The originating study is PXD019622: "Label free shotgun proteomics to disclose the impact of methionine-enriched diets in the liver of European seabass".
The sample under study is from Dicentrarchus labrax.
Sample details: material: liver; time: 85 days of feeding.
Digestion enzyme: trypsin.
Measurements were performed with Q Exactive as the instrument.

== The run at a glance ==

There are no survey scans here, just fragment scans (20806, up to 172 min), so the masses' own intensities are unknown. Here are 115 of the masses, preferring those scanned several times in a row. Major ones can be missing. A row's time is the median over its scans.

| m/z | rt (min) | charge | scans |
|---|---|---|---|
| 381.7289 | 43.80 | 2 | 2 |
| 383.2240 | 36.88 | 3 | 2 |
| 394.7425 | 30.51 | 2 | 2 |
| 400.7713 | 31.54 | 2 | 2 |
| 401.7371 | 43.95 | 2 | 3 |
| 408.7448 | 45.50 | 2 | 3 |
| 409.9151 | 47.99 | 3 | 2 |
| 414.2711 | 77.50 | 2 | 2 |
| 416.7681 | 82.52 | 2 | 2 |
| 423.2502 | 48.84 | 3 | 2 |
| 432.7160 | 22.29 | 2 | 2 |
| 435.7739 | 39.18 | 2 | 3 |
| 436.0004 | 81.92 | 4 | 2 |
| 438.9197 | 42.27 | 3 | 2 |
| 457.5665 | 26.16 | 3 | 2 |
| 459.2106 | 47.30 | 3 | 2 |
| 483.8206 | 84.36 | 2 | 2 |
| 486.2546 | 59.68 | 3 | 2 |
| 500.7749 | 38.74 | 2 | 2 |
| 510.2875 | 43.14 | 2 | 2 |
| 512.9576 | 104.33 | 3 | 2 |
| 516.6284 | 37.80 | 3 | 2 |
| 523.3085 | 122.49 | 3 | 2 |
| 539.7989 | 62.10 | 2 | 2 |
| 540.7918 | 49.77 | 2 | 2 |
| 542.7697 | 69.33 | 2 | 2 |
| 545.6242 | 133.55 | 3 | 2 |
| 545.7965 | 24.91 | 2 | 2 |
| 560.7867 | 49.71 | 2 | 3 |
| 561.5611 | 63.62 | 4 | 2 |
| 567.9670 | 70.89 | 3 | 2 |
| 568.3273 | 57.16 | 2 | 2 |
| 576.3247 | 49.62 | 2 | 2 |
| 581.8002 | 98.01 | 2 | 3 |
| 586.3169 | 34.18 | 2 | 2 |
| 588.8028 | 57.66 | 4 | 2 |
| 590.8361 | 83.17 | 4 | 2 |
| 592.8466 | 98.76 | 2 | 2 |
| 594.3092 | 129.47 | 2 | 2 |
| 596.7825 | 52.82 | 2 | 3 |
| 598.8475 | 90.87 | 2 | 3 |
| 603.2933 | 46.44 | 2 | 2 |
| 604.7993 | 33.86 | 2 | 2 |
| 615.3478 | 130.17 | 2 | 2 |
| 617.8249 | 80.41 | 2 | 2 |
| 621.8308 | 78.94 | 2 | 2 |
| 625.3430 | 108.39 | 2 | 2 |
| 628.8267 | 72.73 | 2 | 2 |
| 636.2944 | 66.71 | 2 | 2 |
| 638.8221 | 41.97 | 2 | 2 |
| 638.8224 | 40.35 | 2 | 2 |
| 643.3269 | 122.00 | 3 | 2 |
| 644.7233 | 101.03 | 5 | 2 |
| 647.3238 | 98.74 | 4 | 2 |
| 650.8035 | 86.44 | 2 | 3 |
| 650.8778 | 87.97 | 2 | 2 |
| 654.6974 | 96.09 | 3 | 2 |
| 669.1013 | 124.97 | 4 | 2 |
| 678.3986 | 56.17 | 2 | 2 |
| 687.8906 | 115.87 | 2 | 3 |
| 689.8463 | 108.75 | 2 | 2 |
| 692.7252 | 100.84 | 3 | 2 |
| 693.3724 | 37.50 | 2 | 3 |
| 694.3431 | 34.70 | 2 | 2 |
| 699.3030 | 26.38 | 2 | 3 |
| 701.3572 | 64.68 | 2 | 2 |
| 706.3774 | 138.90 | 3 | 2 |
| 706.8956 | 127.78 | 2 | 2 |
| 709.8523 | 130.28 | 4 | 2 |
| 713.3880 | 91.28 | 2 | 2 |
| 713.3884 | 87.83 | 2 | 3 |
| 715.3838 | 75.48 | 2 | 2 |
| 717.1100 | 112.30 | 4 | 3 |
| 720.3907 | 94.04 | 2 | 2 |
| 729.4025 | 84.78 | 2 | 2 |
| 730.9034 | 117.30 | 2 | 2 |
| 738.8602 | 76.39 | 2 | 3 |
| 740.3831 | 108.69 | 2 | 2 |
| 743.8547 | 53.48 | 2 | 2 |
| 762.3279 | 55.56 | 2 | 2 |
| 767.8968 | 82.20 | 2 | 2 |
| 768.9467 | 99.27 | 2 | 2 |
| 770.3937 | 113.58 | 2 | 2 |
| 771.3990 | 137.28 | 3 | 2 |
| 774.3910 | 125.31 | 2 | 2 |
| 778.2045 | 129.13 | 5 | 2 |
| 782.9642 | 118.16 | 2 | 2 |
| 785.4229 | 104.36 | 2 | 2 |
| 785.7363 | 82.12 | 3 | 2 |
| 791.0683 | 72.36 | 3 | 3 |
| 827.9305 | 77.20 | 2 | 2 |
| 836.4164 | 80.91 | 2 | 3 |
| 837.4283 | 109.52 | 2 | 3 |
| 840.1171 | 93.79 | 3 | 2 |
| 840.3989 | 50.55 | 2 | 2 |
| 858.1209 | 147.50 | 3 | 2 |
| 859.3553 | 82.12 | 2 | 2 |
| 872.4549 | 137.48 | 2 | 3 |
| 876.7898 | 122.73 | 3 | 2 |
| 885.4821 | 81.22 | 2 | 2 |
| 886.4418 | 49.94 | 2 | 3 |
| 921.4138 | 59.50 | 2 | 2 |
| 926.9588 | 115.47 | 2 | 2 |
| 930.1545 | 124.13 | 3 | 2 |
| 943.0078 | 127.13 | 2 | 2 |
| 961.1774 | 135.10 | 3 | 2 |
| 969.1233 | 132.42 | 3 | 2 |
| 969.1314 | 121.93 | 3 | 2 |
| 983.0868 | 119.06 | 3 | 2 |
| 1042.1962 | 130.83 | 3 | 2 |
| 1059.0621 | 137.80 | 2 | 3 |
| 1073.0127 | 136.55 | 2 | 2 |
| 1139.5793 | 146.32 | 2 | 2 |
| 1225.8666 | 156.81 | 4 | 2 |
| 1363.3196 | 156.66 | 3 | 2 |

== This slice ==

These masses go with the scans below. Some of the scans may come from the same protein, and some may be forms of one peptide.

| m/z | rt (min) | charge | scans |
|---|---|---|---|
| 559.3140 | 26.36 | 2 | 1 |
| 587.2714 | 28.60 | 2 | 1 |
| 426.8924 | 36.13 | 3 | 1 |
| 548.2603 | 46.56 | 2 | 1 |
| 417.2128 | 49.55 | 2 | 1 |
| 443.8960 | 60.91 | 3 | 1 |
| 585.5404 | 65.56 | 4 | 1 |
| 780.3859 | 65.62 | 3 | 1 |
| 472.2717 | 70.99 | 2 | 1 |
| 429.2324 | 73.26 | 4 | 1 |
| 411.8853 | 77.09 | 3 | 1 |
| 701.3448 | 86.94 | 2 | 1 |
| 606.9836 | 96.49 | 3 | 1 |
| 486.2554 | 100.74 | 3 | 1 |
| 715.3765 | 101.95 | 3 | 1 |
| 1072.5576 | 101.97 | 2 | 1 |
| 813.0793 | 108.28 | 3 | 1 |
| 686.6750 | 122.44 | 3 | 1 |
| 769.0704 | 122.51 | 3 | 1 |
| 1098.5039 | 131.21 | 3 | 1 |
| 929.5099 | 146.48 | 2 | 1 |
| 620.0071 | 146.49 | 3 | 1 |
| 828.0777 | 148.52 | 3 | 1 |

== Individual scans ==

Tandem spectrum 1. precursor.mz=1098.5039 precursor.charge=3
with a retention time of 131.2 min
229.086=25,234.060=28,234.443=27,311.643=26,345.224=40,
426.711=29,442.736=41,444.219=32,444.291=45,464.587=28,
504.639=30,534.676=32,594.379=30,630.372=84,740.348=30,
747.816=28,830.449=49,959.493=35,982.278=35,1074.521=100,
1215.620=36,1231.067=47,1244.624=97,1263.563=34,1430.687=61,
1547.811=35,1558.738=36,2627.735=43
Top hit: GGAFDGTLDGPFGHGYGEGAGEGIDEAEWVVAR
Reliability: good, 90%
Protein: EH-domain containing 3 (ehd3, A0A8C4EAS1)
Ion assignments: y3 at 345.224, y4 at 444.291, y5 at 630.372, y7 at 830.449, y8 at 959.493, y9 at 1074.521, y11 at 1244.624, y13 at 1430.687, y15 at 1558.738

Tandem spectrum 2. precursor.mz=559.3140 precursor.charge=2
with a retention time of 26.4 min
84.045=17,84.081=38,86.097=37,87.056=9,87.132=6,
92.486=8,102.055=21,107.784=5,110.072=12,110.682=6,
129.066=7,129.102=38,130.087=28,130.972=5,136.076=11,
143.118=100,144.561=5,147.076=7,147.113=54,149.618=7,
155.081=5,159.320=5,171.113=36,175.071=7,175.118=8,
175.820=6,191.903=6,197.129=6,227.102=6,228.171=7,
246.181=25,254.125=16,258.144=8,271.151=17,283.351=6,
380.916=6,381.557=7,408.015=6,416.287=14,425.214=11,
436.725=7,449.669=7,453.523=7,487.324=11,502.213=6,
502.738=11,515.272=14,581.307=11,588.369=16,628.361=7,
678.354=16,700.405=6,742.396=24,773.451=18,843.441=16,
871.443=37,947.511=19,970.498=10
Top hit: AVSSGQTAGLVK
Reliability: firm, 99%
Protein: Inter-alpha-trypsin inhibitor heavy chain H3 (ITIH3, E6ZFW4)
Ion assignments: y1 at 147.113, y2 at 246.181, y4 at 416.287, y5 at 487.324, y6 at 588.369, y8 at 773.451, y10 at 947.511, b2 at 171.113, b3 at 258.144, y1-H2O at 129.102, y1-NH3 at 130.087, y2-H2O at 228.171, a2 at 143.118, internal AG at 129.066, internal SS-CO at 147.076, internal SS at 175.071, immonium Q-NH3 at 84.045, immonium K-NH3 at 84.081, immonium L/I at 86.097

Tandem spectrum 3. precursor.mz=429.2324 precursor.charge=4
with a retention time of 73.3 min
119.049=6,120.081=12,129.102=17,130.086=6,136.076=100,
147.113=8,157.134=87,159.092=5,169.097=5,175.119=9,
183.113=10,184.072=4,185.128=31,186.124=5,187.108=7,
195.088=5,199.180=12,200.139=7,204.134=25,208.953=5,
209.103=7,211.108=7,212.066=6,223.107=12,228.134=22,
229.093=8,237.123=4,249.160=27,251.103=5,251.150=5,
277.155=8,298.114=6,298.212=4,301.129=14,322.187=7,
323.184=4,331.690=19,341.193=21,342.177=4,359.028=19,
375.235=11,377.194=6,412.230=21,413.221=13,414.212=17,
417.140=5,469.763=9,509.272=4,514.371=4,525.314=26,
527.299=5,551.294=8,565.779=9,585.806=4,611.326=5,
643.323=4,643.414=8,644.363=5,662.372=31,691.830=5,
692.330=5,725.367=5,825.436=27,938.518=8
Top hit: ALLNNSYLYHLAHGK
Reliability: firm, 99%
Protein: Dihydrolipoyl dehydrogenase (dldh, A0A8P4GCD7)
Ion assignments: y1 at 147.113, y2 at 204.134, y3 at 341.193, y4 at 412.230, y5 at 525.314, y6 at 662.372, y6++ at 331.690, y7 at 825.436, y7++ at 413.221, y8 at 938.518, y8++ at 469.763, y9++ at 551.294, b2 at 185.128, b3 at 298.212, y1-H2O at 129.102, y1-NH3 at 130.086, y2-H2O at 186.124, y2-NH3 at 187.108, y3-H2O at 323.184, y10-H2O++ at 585.806, b5-NH3 at 509.272, a2 at 157.134, internal HG at 195.088, internal LN-CO at 200.139, internal AH at 209.103, internal SY-CO at 223.107, internal LN at 228.134, internal NN at 229.093, internal YL-CO at 249.160, internal SY at 251.103, internal HL at 251.150, internal YL at 277.155, internal YH at 301.129, internal HLA at 322.187, internal LNN at 342.177, internal LYH at 414.212, internal LYHL at 527.299, immonium Y at 136.076

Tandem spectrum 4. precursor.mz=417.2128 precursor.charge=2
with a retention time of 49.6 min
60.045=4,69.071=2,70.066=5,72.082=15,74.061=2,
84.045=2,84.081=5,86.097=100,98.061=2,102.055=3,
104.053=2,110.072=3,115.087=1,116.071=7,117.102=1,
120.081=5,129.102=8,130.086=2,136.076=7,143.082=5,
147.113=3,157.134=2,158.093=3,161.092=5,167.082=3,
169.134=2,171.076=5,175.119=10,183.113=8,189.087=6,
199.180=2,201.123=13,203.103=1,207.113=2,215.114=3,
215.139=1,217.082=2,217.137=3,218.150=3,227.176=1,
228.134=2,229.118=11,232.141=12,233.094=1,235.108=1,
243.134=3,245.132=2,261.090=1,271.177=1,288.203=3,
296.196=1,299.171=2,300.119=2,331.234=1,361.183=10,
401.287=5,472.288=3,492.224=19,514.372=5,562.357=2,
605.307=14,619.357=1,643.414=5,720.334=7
Top hit: LDIMEGR
Reliability: firm, 99%
Protein: Neutral alpha-glucosidase AB (ganabb, A0A8P4GE01)
Ion assignments: y1 at 175.119, y2 at 232.141, y3 at 361.183, y4 at 492.224, y5 at 605.307, y6 at 720.334, b2 at 229.118, y1-NH3 at 158.093, y2-NH3 at 215.114, a2 at 201.123, internal IM-CO at 217.137, internal ME-CO at 233.094, internal IM at 245.132, internal ME at 261.090, immonium E-H2O at 84.045, immonium L/I at 86.097, immonium E at 102.055, immonium M at 104.053

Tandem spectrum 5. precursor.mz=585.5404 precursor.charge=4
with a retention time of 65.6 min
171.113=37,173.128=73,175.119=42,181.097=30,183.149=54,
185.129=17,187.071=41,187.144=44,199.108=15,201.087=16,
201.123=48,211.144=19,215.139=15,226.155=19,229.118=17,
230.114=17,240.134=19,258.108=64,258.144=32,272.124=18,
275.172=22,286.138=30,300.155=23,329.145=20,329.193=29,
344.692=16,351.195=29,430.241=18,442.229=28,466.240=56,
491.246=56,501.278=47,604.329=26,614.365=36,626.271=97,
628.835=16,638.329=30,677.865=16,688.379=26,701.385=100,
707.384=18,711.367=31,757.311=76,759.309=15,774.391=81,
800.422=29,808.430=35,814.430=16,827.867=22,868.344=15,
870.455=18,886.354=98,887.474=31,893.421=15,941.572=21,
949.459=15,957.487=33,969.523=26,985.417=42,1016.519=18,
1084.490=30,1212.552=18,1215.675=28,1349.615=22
Top hit: LGEAALLQGHHQVVEMC[Carbamidomethyl]YQR
Reliability: firm, 99%
Protein: Coatomer subunit alpha (copa, A0A8C4DT67)
Ion assignments: y1 at 175.119, y3 at 466.240, y4 at 626.271, y5 at 757.311, y6 at 886.354, y7 at 985.417, y8 at 1084.490, y9 at 1212.552, y10 at 1349.615, y15++ at 949.459, b2 at 171.113, b3 at 300.155, b5 at 442.229, b13++ at 677.865, y6-H2O at 868.344, y13-NH3++ at 827.867, internal GEA at 258.108, internal EAA at 272.124, internal GEAA at 329.145

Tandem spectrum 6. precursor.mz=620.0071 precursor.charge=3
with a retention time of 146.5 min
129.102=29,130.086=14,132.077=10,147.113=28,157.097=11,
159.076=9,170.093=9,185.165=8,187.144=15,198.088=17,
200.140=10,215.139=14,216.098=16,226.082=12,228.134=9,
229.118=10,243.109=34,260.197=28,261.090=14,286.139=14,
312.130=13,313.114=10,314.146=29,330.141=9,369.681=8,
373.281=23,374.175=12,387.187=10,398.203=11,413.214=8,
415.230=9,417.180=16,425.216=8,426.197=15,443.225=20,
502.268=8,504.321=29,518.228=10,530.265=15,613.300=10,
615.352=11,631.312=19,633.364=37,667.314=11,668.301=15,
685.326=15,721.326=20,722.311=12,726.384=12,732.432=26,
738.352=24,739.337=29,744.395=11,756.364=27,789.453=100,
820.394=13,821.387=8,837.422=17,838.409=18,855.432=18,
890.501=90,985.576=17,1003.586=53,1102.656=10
Top hit: GGTNINQAVLTGVEMLLK
Reliability: firm, 99%
Protein: a variant or close relative of Inter-alpha-trypsin inhibitor heavy chain H3 (ITIH3, E6ZFW4)
Ion assignments: y1 at 147.113, y2 at 260.197, y3 at 373.281, y3++ at 187.144, y4 at 504.321, y5 at 633.364, y6 at 732.432, y7 at 789.453, y8 at 890.501, y9 at 1003.586, y10 at 1102.656, b3 at 216.098, b4 at 330.141, b5 at 443.225, b7 at 685.326, b8 at 756.364, b9 at 855.432, y1-H2O at 129.102, y1-NH3 at 130.086, y5-H2O at 615.352, y9-H2O at 985.576, b3-H2O at 198.088, b4-H2O at 312.130, b4-NH3 at 313.114, b5-H2O at 425.216, b5-NH3 at 426.197, b7-H2O at 667.314, b7-NH3 at 668.301, b8-H2O at 738.352, b8-NH3 at 739.337, b9-H2O at 837.422, b9-NH3 at 838.409, a5 at 415.230, internal GV at 157.097, internal GT at 159.076, internal NI-CO at 200.140, internal LT at 215.139, internal NI at 228.134, internal VE at 229.118, internal NQ at 243.109, internal EM at 261.090, internal GVE at 286.139, internal NQA at 314.146, internal EML at 374.175, internal TGVE at 387.187, internal NQAV at 413.214, internal GVEM at 417.180

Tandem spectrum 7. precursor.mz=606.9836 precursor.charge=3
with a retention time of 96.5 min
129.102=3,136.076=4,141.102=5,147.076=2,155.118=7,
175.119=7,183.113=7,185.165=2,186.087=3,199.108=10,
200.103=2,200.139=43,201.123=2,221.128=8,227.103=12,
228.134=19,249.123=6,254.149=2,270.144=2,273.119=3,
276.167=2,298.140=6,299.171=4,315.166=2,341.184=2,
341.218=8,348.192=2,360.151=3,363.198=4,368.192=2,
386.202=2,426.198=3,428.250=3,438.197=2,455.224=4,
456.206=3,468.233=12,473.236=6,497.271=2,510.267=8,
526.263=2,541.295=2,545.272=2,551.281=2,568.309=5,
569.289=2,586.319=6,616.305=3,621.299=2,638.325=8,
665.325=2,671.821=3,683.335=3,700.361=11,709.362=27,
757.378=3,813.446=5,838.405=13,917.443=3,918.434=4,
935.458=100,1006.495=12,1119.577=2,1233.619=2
Top hit: NILSSANLAPEAQFSTR
Reliability: firm, 99%
Protein: Neutral alpha-glucosidase AB (ganabb, A0A8P4GE01)
Ion assignments: y1 at 175.119, y2 at 276.167, y3 at 363.198, y4 at 510.267, y5 at 638.325, y6 at 709.362, y7 at 838.405, y8 at 935.458, y8++ at 468.233, y9 at 1006.495, y10 at 1119.577, y11 at 1233.619, b2 at 228.134, b3 at 341.218, b4 at 428.250, b6 at 586.319, b7 at 700.361, b8 at 813.446, y5-NH3 at 621.299, y8-H2O at 917.443, y8-NH3 at 918.434, b5-H2O at 497.271, b6-H2O at 568.309, b6-NH3 at 569.289, b7-NH3 at 683.335, a2 at 200.139, internal LS-H2O at 183.113, internal AN at 186.087, internal PE-CO at 199.108, internal AQ at 200.103, internal LS at 201.123, internal PE at 227.103, internal SAN at 273.119, internal APE at 298.140, internal ANL at 299.171, internal SSAN at 360.151, internal SANL at 386.202, internal PEAQ at 426.198

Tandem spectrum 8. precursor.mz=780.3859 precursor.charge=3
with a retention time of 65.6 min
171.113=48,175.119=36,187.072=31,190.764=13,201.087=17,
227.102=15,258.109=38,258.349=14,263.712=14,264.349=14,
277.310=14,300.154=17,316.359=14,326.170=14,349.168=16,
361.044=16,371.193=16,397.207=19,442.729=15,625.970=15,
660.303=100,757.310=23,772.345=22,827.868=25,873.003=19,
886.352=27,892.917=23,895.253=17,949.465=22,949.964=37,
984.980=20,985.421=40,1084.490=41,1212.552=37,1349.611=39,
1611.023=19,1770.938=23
The same neutral mass as scan 5, in a different charge state and at about the same time. Shared peaks include that scan's y1, y5, y6, y7, y8, y9, y10 and y15++.
Top hit: LGEAALLQGHHQVVEMC[Carbamidomethyl]YQR
Reliability: firm, 99%
Protein: Coatomer subunit alpha (copa, A0A8C4DT67)
Ion assignments: y1 at 175.119, y5 at 757.310, y6 at 886.352, y7 at 985.421, y8 at 1084.490, y9 at 1212.552, y10 at 1349.611, y12++ at 772.345, y14++ at 892.917, y15++ at 949.465, y16++ at 984.980, b2 at 171.113, b3 at 300.154, b4 at 371.193, y13-NH3++ at 827.868, internal GE at 187.072, internal EA at 201.087, internal GEA at 258.109, y15++ isotope at 949.964

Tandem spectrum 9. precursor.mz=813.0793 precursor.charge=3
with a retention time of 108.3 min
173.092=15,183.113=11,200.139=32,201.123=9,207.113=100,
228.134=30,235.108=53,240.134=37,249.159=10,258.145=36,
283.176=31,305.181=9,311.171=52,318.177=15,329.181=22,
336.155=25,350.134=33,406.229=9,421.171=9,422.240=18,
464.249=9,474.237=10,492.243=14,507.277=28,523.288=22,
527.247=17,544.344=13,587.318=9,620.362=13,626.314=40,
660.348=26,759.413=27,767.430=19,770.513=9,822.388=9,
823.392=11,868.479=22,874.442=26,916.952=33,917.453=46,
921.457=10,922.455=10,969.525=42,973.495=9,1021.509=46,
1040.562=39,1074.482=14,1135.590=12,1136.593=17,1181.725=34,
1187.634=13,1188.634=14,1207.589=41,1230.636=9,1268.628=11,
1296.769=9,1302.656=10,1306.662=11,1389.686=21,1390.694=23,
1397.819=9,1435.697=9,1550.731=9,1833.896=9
Top hit: GVTAYLPGKDEVWFDVHTFQK
Reliability: firm, 99%
Protein: Neutral alpha-glucosidase AB (ganabb, A0A8P4GE01)
Ion assignments: y3 at 422.240, y4 at 523.288, y5 at 660.348, y7 at 874.442, y8 at 1021.509, y9 at 1207.589, y10 at 1306.662, y11 at 1435.697, y12 at 1550.731, y15++ at 916.952, y16++ at 973.495, b3 at 258.145, b4 at 329.181, b5 at 492.243, b12 at 1230.636, b3-H2O at 240.134, b4-H2O at 311.171, b5-H2O at 474.237, b6-H2O at 587.318, a5 at 464.249, internal PGK at 283.176, internal TAY at 336.155, internal PGKDE at 527.247, internal PGKDEV at 626.314, y15++ isotope at 917.453
Looks chimeric with: NLTNPNTVIILIGNK, charge 2, m/z 812.48; its peaks: b2 at 228.134, y3 at 318.177, y5 at 544.344, y7 at 770.513, y11 at 1181.725

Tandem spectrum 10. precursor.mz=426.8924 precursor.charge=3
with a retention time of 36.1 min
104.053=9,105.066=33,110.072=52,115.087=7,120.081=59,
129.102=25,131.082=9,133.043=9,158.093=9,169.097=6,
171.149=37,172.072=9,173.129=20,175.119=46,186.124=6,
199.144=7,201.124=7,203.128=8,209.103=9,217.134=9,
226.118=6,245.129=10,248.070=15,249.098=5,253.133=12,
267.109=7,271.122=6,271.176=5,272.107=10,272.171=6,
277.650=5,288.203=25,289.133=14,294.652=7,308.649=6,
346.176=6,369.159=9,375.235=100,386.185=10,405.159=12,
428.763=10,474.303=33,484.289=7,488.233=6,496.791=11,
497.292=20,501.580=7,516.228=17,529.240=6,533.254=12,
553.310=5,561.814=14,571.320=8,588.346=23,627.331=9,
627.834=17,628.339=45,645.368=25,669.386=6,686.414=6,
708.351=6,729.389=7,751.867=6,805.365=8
Top hit: KC[Carbamidomethyl]PFTGNVSIR
Reliability: firm, 99%
Protein: Small ribosomal subunit protein uS17 (A0A8P4GBA0)
Ion assignments: y1 at 175.119, y2 at 288.203, y3 at 375.235, y4 at 474.303, y5 at 588.346, y6 at 645.368, b2 at 289.133, b3 at 386.185, b4 at 533.254, b7 at 805.365, y1-NH3 at 158.093, y2-NH3 at 271.176, y5-NH3 at 571.320, y6-NH3 at 628.339, y7-NH3 at 729.389, b2-H2O at 271.122, b2-NH3 at 272.107, b3-NH3 at 369.159, b4-NH3 at 516.228, b5-H2O++ at 308.649, internal GN at 172.072, internal SI-CO at 173.129, internal SI at 201.124, internal PF-CO at 217.134, internal PF at 245.129, internal PFT at 346.176, internal C[Carbamidomethyl]PF at 405.159, immonium F at 120.081, immonium C(cam) at 133.043

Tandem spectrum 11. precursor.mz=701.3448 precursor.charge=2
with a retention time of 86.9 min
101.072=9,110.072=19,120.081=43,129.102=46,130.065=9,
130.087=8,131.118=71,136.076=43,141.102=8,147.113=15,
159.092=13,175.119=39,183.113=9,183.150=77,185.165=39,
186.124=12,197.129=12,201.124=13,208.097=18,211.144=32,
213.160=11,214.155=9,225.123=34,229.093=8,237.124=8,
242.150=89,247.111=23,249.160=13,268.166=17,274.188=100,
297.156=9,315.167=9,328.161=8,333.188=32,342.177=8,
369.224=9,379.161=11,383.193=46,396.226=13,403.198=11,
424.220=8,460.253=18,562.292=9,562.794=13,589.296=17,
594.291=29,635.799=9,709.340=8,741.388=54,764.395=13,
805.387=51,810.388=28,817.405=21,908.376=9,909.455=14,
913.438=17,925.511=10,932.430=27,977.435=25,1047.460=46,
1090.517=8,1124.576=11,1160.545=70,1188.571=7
Top hit: LQLDDDLEADVR
Reliability: firm, 99%
Protein: Sorting nexin-30 (snx30, A0A8P4KTD8)
Ion assignments: y1 at 175.119, y2 at 274.188, y4 at 460.253, y5 at 589.296, y7 at 817.405, y8 at 932.430, y9 at 1047.460, y10 at 1160.545, b2 at 242.150, y11-H2O++ at 635.799, b2-NH3 at 225.123, a2 at 214.155, immonium Q at 101.072

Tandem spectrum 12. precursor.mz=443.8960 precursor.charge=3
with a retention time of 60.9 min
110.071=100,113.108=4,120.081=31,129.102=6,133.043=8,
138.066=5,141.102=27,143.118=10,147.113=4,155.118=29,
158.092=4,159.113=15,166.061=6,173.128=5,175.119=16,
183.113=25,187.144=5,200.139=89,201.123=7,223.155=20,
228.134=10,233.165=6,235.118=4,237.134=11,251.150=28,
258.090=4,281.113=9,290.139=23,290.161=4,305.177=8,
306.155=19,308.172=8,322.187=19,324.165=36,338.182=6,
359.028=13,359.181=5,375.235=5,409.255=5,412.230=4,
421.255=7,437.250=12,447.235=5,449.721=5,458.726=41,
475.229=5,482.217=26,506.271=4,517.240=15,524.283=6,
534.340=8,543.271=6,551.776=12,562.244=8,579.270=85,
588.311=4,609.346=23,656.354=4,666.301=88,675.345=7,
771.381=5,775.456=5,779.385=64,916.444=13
Top hit: NISVHLSPC[Carbamidomethyl]FR
Reliability: firm, 99%
Protein: Small ribosomal subunit protein uS17 (A0A8P4GBA0)
Ion assignments: y1 at 175.119, y2 at 322.187, y3 at 482.217, y4 at 579.270, y4++ at 290.139, y5 at 666.301, y6 at 779.385, y7 at 916.444, y7++ at 458.726, y9++ at 551.776, b2 at 228.134, y1-NH3 at 158.092, y4-NH3 at 562.244, y7-H2O++ at 449.721, a2 at 200.139, internal IS-CO at 173.128, internal IS-H2O at 183.113, internal IS at 201.123, internal HL-CO at 223.155, internal VH at 237.134, internal HL at 251.150, internal PC[Carbamidomethyl] at 258.090, internal SVH-H2O at 306.155, internal SVH at 324.165, internal HLS at 338.182, internal ISVH at 437.250, immonium H at 110.071, immonium F at 120.081, immonium C(cam) at 133.043

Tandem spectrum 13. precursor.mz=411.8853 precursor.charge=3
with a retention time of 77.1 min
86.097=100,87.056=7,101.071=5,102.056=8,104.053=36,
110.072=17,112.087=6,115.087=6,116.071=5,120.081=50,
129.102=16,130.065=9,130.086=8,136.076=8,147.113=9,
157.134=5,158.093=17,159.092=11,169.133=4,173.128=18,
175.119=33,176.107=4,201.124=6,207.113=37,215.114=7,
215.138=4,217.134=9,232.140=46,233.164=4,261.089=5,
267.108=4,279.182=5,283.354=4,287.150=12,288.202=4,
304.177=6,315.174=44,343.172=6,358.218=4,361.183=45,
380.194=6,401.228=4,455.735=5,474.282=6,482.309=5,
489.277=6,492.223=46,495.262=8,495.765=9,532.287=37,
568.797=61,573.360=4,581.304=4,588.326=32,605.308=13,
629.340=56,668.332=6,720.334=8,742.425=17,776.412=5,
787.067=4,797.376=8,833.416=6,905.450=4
Compared with scan 4, the neutral mass is about 400.22 Da heavier. Recurring here: that scan's y1, y2, y3, y4, y5 and y6. Moved by the same mass: scan 4's b2 to 629.340 (b5 here).
Top hit: PFRLDIMEGR
Reliability: firm, 99%
Protein: Neutral alpha-glucosidase AB (ganabb, A0A8P4GE01)
Ion assignments: y1 at 175.119, y2 at 232.140, y3 at 361.183, y4 at 492.223, y5 at 605.308, y6 at 720.334, y7 at 833.416, y8++ at 495.262, y9++ at 568.797, b3 at 401.228, b5 at 629.340, b5++ at 315.174, b6 at 742.425, y1-NH3 at 158.093, y2-NH3 at 215.114, y3-H2O at 343.172, a2 at 217.134, internal ME at 261.089, internal FR at 304.177, internal FRLD at 532.287, immonium L/I at 86.097, immonium E at 102.056, immonium M at 104.053, immonium R-NH3 at 112.087, immonium F at 120.081, y8++ isotope at 495.765

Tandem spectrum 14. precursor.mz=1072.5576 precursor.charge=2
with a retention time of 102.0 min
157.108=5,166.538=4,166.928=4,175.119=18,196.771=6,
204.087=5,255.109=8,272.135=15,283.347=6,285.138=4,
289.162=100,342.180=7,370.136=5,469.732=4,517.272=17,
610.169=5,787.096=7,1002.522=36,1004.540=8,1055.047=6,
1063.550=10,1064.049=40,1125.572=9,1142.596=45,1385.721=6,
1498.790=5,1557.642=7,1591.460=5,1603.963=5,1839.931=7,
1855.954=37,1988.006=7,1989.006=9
Top hit: RPFTQNLGLDSVGIELDNR
Reliability: good, 90%
Protein: Dihydrolipoyl dehydrogenase (dldh, A0A8P4GCD7)
Ion assignments: y1 at 175.119, y2 at 289.162, y4 at 517.272, y9 at 1002.522, y18 at 1988.006, b10 at 1142.596, b13 at 1385.721, b14 at 1498.790, b17 at 1855.954, y1-H2O at 157.108, y2-NH3 at 272.135, b10-NH3 at 1125.572, precursor-H2O++ at 1063.550, precursor-NH3++ at 1064.049, y18 isotope at 1989.006

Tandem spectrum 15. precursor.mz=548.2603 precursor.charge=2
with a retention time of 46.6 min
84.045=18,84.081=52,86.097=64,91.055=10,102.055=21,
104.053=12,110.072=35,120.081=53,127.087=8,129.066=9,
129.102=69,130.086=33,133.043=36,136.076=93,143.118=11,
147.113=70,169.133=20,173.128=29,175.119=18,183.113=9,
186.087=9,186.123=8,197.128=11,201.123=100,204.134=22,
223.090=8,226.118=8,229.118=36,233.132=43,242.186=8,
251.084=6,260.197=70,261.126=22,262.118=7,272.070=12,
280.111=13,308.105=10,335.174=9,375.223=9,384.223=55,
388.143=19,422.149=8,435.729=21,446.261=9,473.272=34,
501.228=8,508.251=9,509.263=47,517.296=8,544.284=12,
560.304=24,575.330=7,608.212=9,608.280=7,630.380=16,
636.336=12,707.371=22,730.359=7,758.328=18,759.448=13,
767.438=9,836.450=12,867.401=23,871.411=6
Top hit: VEC[Carbamidomethyl]FNADLK
Reliability: firm, 99%
Protein: Sorting nexin-30 (snx30, A0A8P4KTD8)
Ion assignments: y1 at 147.113, y2 at 260.197, y3 at 375.223, y4 at 446.261, y5 at 560.304, y6 at 707.371, y7 at 867.401, b2 at 229.118, y1-H2O at 129.102, y1-NH3 at 130.086, y2-H2O at 242.186, a2 at 201.123, internal C[Carbamidomethyl]FN at 422.149, immonium E-H2O at 84.045, immonium K-NH3 at 84.081, immonium L/I at 86.097, immonium E at 102.055, immonium F at 120.081, immonium C(cam) at 133.043

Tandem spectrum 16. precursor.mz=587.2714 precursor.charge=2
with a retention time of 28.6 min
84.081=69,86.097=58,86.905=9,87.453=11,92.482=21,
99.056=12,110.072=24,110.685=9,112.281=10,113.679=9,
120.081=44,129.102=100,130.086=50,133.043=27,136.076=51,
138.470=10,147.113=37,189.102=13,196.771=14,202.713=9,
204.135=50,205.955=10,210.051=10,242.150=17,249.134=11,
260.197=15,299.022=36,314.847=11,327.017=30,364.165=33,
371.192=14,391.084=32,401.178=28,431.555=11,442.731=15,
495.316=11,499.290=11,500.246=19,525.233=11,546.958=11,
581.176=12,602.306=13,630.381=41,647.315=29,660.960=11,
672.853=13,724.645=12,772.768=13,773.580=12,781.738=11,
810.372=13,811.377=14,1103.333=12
Top hit: REDVFYC[Carbamidomethyl]GK
Reliability: firm, 99%
Protein: NADP-dependent oxidoreductase domain-containing protein (A0A8C4FD51)
Ion assignments: y1 at 147.113, y2 at 204.135, y3 at 364.165, b3 at 401.178, b4 at 500.246, b5 at 647.315, b6 at 810.372, y1-H2O at 129.102, y1-NH3 at 130.086, internal DVFY at 525.233, immonium K-NH3 at 84.081, immonium F at 120.081, immonium C(cam) at 133.043, immonium Y at 136.076

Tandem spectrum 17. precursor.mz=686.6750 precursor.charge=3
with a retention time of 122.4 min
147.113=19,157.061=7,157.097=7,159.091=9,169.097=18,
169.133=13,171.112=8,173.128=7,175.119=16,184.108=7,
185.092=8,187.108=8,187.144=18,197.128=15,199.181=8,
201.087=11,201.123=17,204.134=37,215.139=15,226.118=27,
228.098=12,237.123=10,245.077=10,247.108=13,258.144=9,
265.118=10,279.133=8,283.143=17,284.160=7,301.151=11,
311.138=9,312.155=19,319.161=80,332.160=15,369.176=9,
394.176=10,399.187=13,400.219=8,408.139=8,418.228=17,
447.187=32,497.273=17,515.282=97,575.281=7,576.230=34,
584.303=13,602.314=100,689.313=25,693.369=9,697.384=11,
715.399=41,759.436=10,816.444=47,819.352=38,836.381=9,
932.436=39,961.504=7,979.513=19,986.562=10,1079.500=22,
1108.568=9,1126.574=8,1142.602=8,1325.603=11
Top hit: DKPAYDEIFYTLSPVN[Deamidated]GK
Reliability: firm, 99%
Protein: EH-domain containing 3 (ehd3, A0A8C4EAS1)
Ion assignments: y1 at 147.113, y2 at 204.134, y3 at 319.161, y4 at 418.228, y5 at 515.282, y5++ at 258.144, y6 at 602.314, y7 at 715.399, y8 at 816.444, y9 at 979.513, y10 at 1126.574, b5 at 575.281, b7 at 819.352, b8 at 932.436, b9 at 1079.500, y2-NH3 at 187.108, y3-H2O at 301.151, y4-H2O at 400.219, y6-H2O at 584.303, y7-H2O at 697.384, y9-H2O at 961.504, y10-H2O at 1108.568, b2-H2O at 226.118, b11-H2O at 1325.603, internal SP-CO at 157.097, internal PA at 169.097, internal PV-CO at 169.133, internal LS-CO at 173.128, internal SP at 185.092, internal TL-CO at 187.144, internal PV at 197.128, internal LS at 201.123, internal TL at 215.139, internal YT-CO at 237.123, internal DE at 245.077, internal YT-H2O at 247.108, internal YT at 265.118, internal FY-CO at 283.143, internal SPV at 284.160, internal FY at 311.138, internal PVN[Deamidated] at 312.155, internal PAY at 332.160, internal PVN[Deamidated]G at 369.176, internal SPVN[Deamidated] at 399.187, internal YDE at 408.139, internal PAYD at 447.187, internal PAYDE at 576.230, internal PAYDEI at 689.313

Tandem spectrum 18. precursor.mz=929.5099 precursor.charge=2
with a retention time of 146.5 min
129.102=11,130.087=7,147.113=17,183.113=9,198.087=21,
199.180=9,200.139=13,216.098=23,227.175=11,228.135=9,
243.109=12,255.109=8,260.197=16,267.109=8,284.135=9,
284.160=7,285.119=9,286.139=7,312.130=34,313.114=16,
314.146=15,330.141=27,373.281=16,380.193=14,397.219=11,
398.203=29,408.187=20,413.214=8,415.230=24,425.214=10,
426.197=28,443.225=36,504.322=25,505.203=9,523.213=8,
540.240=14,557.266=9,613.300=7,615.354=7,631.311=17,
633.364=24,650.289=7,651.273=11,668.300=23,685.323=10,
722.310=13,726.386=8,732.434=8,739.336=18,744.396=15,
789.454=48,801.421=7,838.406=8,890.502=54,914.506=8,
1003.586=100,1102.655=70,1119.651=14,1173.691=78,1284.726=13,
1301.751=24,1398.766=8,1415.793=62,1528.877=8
The same neutral mass as scan 6, in a different charge state and at about the same time. The peaks in common include that scan's y3, y4, y5, y6, y7, y8, y9 and y10.
Top hit: GGTNINQAVLTGVEMLLK
Reliability: firm, 99%
Protein: a variant or close relative of Inter-alpha-trypsin inhibitor heavy chain H3 (ITIH3, E6ZFW4)
Ion assignments: y1 at 147.113, y2 at 260.197, y3 at 373.281, y4 at 504.322, y5 at 633.364, y6 at 732.434, y7 at 789.454, y8 at 890.502, y9 at 1003.586, y10 at 1102.655, y11 at 1173.691, y12 at 1301.751, y13 at 1415.793, y14 at 1528.877, b3 at 216.098, b4 at 330.141, b5 at 443.225, b6 at 557.266, b7 at 685.323, y1-H2O at 129.102, y1-NH3 at 130.087, y5-H2O at 615.354, y12-NH3 at 1284.726, y13-NH3 at 1398.766, b3-H2O at 198.087, b4-H2O at 312.130, b4-NH3 at 313.114, b5-H2O at 425.214, b5-NH3 at 426.197, b6-NH3 at 540.240, b7-NH3 at 668.300, b8-NH3 at 739.336, b9-NH3 at 838.406, a5 at 415.230, internal LL-CO at 199.180, internal NI-CO at 200.139, internal LL at 227.175, internal NI at 228.135, internal NQ at 243.109, internal GVE at 286.139, internal NQA at 314.146, internal NQAV at 413.214

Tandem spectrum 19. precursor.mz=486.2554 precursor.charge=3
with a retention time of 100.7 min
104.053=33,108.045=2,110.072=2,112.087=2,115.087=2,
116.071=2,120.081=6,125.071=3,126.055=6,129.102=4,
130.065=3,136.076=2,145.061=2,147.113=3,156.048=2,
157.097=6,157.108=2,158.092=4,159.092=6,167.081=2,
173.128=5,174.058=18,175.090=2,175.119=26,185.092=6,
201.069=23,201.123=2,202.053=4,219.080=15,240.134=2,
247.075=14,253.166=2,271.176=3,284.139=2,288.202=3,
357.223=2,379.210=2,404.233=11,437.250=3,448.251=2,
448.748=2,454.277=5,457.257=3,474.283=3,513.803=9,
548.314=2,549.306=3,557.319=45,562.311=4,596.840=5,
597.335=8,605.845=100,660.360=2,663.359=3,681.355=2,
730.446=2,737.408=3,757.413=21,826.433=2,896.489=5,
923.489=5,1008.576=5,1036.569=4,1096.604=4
Top hit: MDPSIRPWWIR
Reliability: firm, 99%
Protein: C-type lectin domain-containing protein (A0A8C4EP26)
Ion assignments: y1 at 175.119, y2 at 288.202, y3 at 474.283, y4 at 660.360, y5 at 757.413, y5++ at 379.210, y6++ at 457.257, y7++ at 513.803, y8++ at 557.319, y9++ at 605.845, y9+++ at 404.233, y10++ at 663.359, b2 at 247.075, y1-H2O at 157.108, y1-NH3 at 158.092, y2-NH3 at 271.176, y6-NH3 at 896.489, y6-NH3++ at 448.748, y8-NH3 at 1096.604, y8-H2O++ at 548.314, y9-H2O++ at 596.840, y9-NH3++ at 597.335, a2 at 219.080, internal PS-CO at 157.097, internal PS-H2O at 167.081, internal SI-CO at 173.128, internal PS at 185.092, internal SI at 201.123, internal PW at 284.139, internal SIR at 357.223, internal PSIR at 454.277, internal PSIRPW at 737.408, immonium M at 104.053, immonium R-NH3 at 112.087, immonium W at 159.092

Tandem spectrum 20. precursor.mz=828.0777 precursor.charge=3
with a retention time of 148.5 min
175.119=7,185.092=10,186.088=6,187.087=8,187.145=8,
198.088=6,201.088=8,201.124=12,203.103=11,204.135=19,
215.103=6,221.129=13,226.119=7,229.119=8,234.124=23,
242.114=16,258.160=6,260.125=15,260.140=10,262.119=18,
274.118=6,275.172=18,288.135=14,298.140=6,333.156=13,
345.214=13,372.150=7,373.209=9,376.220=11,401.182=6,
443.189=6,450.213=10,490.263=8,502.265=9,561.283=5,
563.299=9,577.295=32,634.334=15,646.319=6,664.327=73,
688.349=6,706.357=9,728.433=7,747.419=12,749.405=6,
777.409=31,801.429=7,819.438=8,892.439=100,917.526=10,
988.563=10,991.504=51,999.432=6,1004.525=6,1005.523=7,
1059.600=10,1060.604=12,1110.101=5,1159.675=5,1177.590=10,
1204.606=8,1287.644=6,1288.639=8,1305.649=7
Top hit: TTGIFWLNAAETWVDISSNTAGK
Reliability: firm, 99%
Protein: Neutral alpha-glucosidase AB (ganabb, A0A8P4GE01)
Ion assignments: y2 at 204.135, y3 at 275.172, y4 at 376.220, y5 at 490.263, y6 at 577.295, y7 at 664.327, y8 at 777.409, y9 at 892.439, y10 at 991.504, y11 at 1177.590, b2 at 203.103, b3 at 260.125, b4 at 373.209, b6 at 706.357, b7 at 819.438, b9 at 1004.525, b11 at 1204.606, b12 at 1305.649, y7-H2O at 646.319, b2-H2O at 185.092, b3-H2O at 242.114, b5-H2O at 502.265, b6-H2O at 688.349, b7-H2O at 801.429, b12-H2O at 1287.644, a4 at 345.214, internal NA at 186.088, internal AE at 201.088, internal IS at 201.124, internal VD at 215.103, internal DI at 229.119, internal TW-CO at 260.140, internal TW at 288.135, internal WVD at 401.182, internal FWLN at 561.283, b9 isotope at 1005.523, b12-H2O isotope at 1288.639

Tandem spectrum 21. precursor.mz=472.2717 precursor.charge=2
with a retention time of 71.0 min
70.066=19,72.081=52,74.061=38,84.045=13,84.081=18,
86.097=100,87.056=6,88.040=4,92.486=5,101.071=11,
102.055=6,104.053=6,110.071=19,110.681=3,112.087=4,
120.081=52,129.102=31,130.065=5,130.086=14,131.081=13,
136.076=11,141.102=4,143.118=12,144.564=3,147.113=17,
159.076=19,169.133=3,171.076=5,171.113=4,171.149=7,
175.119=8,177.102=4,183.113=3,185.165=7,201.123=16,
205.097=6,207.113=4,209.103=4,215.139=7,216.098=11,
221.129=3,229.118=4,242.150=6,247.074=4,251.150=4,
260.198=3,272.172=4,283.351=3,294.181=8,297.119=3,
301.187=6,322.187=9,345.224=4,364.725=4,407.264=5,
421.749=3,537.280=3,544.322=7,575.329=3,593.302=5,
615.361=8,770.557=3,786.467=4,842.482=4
Top hit: TGGIAHLFK
Reliability: firm, 99%
Protein: Dihydrolipoyl dehydrogenase (dldh, A0A8P4GCD7)
Ion assignments: y1 at 147.113, y2 at 294.181, y3 at 407.264, y4 at 544.322, y5 at 615.361, y6++ at 364.725, y8 at 842.482, y8++ at 421.749, b2 at 159.076, b3 at 216.098, b6 at 537.280, y1-H2O at 129.102, y1-NH3 at 130.086, a1 at 74.061, a2 at 131.081, internal GI-CO at 143.118, internal GI at 171.113, internal AH at 209.103, internal GIA at 242.150, internal HL at 251.150, internal IAH at 322.187, immonium K-NH3 at 84.081, immonium L/I at 86.097, immonium H at 110.071, immonium F at 120.081

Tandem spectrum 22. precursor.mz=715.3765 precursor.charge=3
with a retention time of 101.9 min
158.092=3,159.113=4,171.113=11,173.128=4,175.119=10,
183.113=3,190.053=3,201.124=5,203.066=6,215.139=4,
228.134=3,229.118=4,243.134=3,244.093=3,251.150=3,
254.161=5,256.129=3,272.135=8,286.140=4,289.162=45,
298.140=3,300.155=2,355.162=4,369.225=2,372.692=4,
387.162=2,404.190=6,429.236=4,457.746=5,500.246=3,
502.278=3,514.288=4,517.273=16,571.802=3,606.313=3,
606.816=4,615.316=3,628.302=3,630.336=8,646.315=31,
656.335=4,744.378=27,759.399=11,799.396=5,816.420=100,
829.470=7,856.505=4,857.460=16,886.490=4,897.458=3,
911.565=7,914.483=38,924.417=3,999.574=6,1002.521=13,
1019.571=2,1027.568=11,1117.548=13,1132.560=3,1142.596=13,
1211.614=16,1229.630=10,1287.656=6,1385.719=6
The same neutral mass as scan 14, at another charge and at about the same time. The peaks in common include that scan's b10, b13, y1, y2, y4 and y9.
Top hit: RPFTQNLGLDSVGIELDNR
Reliability: firm, 99%
Protein: Dihydrolipoyl dehydrogenase (dldh, A0A8P4GCD7)
Ion assignments: y1 at 175.119, y2 at 289.162, y3 at 404.190, y4 at 517.273, y5 at 646.315, y6 at 759.399, y7 at 816.420, y9 at 1002.521, y10 at 1117.548, y12 at 1287.656, b2 at 254.161, b4 at 502.278, b5 at 630.336, b6 at 744.378, b6++ at 372.692, b7 at 857.460, b7++ at 429.236, b8 at 914.483, b8++ at 457.746, b9 at 1027.568, b9++ at 514.288, b10 at 1142.596, b10++ at 571.802, b11 at 1229.630, b11++ at 615.316, b13 at 1385.719, y1-NH3 at 158.092, y2-NH3 at 272.135, y3-NH3 at 387.162, y4-NH3 at 500.246, y5-H2O at 628.302, y7-NH3 at 799.396, b8-NH3 at 897.458, b11-H2O at 1211.614, b11-H2O++ at 606.313, b12-NH3++ at 656.335, a7 at 829.470, a8 at 886.490, a9 at 999.574, internal LG at 171.113, internal LD-CO at 201.124, internal DS at 203.066, internal IE-CO at 215.139, internal NL at 228.134, internal LD at 229.118, internal IE at 243.134, internal GLD at 286.140, internal GIE at 300.155, b11-H2O++ isotope at 606.816

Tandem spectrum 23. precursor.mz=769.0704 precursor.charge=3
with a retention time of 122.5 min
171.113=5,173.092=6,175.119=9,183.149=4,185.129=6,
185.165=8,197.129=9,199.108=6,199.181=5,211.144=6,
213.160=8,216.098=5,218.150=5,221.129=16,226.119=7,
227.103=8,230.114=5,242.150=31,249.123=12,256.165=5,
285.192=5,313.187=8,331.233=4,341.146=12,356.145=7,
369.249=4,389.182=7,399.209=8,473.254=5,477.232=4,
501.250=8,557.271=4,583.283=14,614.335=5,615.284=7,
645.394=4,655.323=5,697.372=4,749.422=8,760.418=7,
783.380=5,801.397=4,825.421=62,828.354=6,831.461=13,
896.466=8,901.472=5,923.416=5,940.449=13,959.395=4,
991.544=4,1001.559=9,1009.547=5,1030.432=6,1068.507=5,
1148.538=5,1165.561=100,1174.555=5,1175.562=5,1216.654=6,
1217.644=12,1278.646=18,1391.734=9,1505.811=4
Top hit: GALATGGMAALLLPQDPLSESHR
Reliability: firm, 99%
Protein: malate synthase (A0A8C4DS55)
Ion assignments: y1 at 175.119, y3 at 399.209, y5 at 615.284, y7 at 825.421, y8 at 940.449, y9 at 1068.507, y10 at 1165.561, y10++ at 583.283, y11 at 1278.646, y12 at 1391.734, b3 at 242.150, b4 at 313.187, b10 at 801.397, y8-NH3 at 923.416, y10-NH3 at 1148.538, b10-H2O at 783.380, b11-H2O at 896.466, b12-H2O at 1009.547, a4 at 285.192, internal AT at 173.092, internal LP-CO at 183.149, internal AL at 185.129, internal LP at 211.144, internal TGG at 216.098, internal PQ at 226.119, internal ATG at 230.114, internal ALA at 256.165, internal PQD at 341.146, internal AALL at 369.249

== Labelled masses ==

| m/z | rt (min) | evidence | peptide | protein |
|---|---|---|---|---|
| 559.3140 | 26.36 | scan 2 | AVSSGQTAGLVK | ITIH3 |
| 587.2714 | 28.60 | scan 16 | REDVFYC[Carbamidomethyl]GK | NADP-dependent oxidoreductase domain-containing protein (A0A8C4FD51) |
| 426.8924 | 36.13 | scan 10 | KC[Carbamidomethyl]PFTGNVSIR | Small ribosomal subunit protein uS17 (A0A8P4GBA0) |
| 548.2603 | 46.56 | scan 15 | VEC[Carbamidomethyl]FNADLK | snx30 |
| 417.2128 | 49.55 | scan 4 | LDIMEGR | ganabb |
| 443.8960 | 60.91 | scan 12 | NISVHLSPC[Carbamidomethyl]FR | Small ribosomal subunit protein uS17 (A0A8P4GBA0) |
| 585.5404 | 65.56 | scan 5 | LGEAALLQGHHQVVEMC[Carbamidomethyl]YQR | copa |
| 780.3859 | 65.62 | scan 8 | LGEAALLQGHHQVVEMC[Carbamidomethyl]YQR | copa |
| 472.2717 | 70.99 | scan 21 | TGGIAHLFK | dldh |
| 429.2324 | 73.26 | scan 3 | ALLNNSYLYHLAHGK | dldh |
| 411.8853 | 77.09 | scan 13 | PFRLDIMEGR | ganabb |
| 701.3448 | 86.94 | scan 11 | LQLDDDLEADVR | snx30 |
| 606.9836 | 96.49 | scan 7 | NILSSANLAPEAQFSTR | ganabb |
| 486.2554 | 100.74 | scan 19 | MDPSIRPWWIR | C-type lectin domain-containing protein (A0A8C4EP26) |
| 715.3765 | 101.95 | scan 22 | RPFTQNLGLDSVGIELDNR | dldh |
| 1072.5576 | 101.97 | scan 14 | RPFTQNLGLDSVGIELDNR | dldh |
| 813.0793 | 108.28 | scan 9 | GVTAYLPGKDEVWFDVHTFQK | ganabb |
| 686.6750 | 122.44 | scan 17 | DKPAYDEIFYTLSPVN[Deamidated]GK | ehd3 |
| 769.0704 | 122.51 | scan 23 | GALATGGMAALLLPQDPLSESHR | malate synthase (A0A8C4DS55) |
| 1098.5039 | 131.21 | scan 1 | GGAFDGTLDGPFGHGYGEGAGEGIDEAEWVVAR | ehd3 |
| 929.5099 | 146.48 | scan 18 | GGTNINQAVLTGVEMLLK | a variant or close relative of ITIH3 |
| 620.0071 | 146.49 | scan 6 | GGTNINQAVLTGVEMLLK | a variant or close relative of ITIH3 |
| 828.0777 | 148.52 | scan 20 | TTGIFWLNAAETWVDISSNTAGK | ganabb |

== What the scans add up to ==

- Scans 1 and 17: 2 peptides of EH-domain containing 3 (ehd3, A0A8C4EAS1). These scans cover residues 411-461 of its 541 residues.
- Scans 2, 6 and 18: 2 peptides of Inter-alpha-trypsin inhibitor heavy chain H3 (ITIH3, E6ZFW4) or of its close relatives.
- Scans 3, 14, 21 and 22: 3 peptides of Dihydrolipoyl dehydrogenase (dldh, A0A8P4GCD7). These scans cover residues 89-103, 134-142 and 315-333 of its 508 residues.
- Scans 4, 7, 9, 13 and 20: 5 peptides of Neutral alpha-glucosidase AB (ganabb, A0A8P4GE01). These scans cover residues 154-163, 325-347, 778-798 and 883-899 of its 957 residues.
- Scans 10 and 12: 2 peptides of Small ribosomal subunit protein uS17 (A0A8P4GBA0). These scans cover residues 62-72 and 111-121 of its 166 residues.
- Scans 11 and 15: 2 peptides of Sorting nexin-30 (snx30, A0A8P4KTD8). These scans cover residues 66-77 and 375-383 of its 439 residues.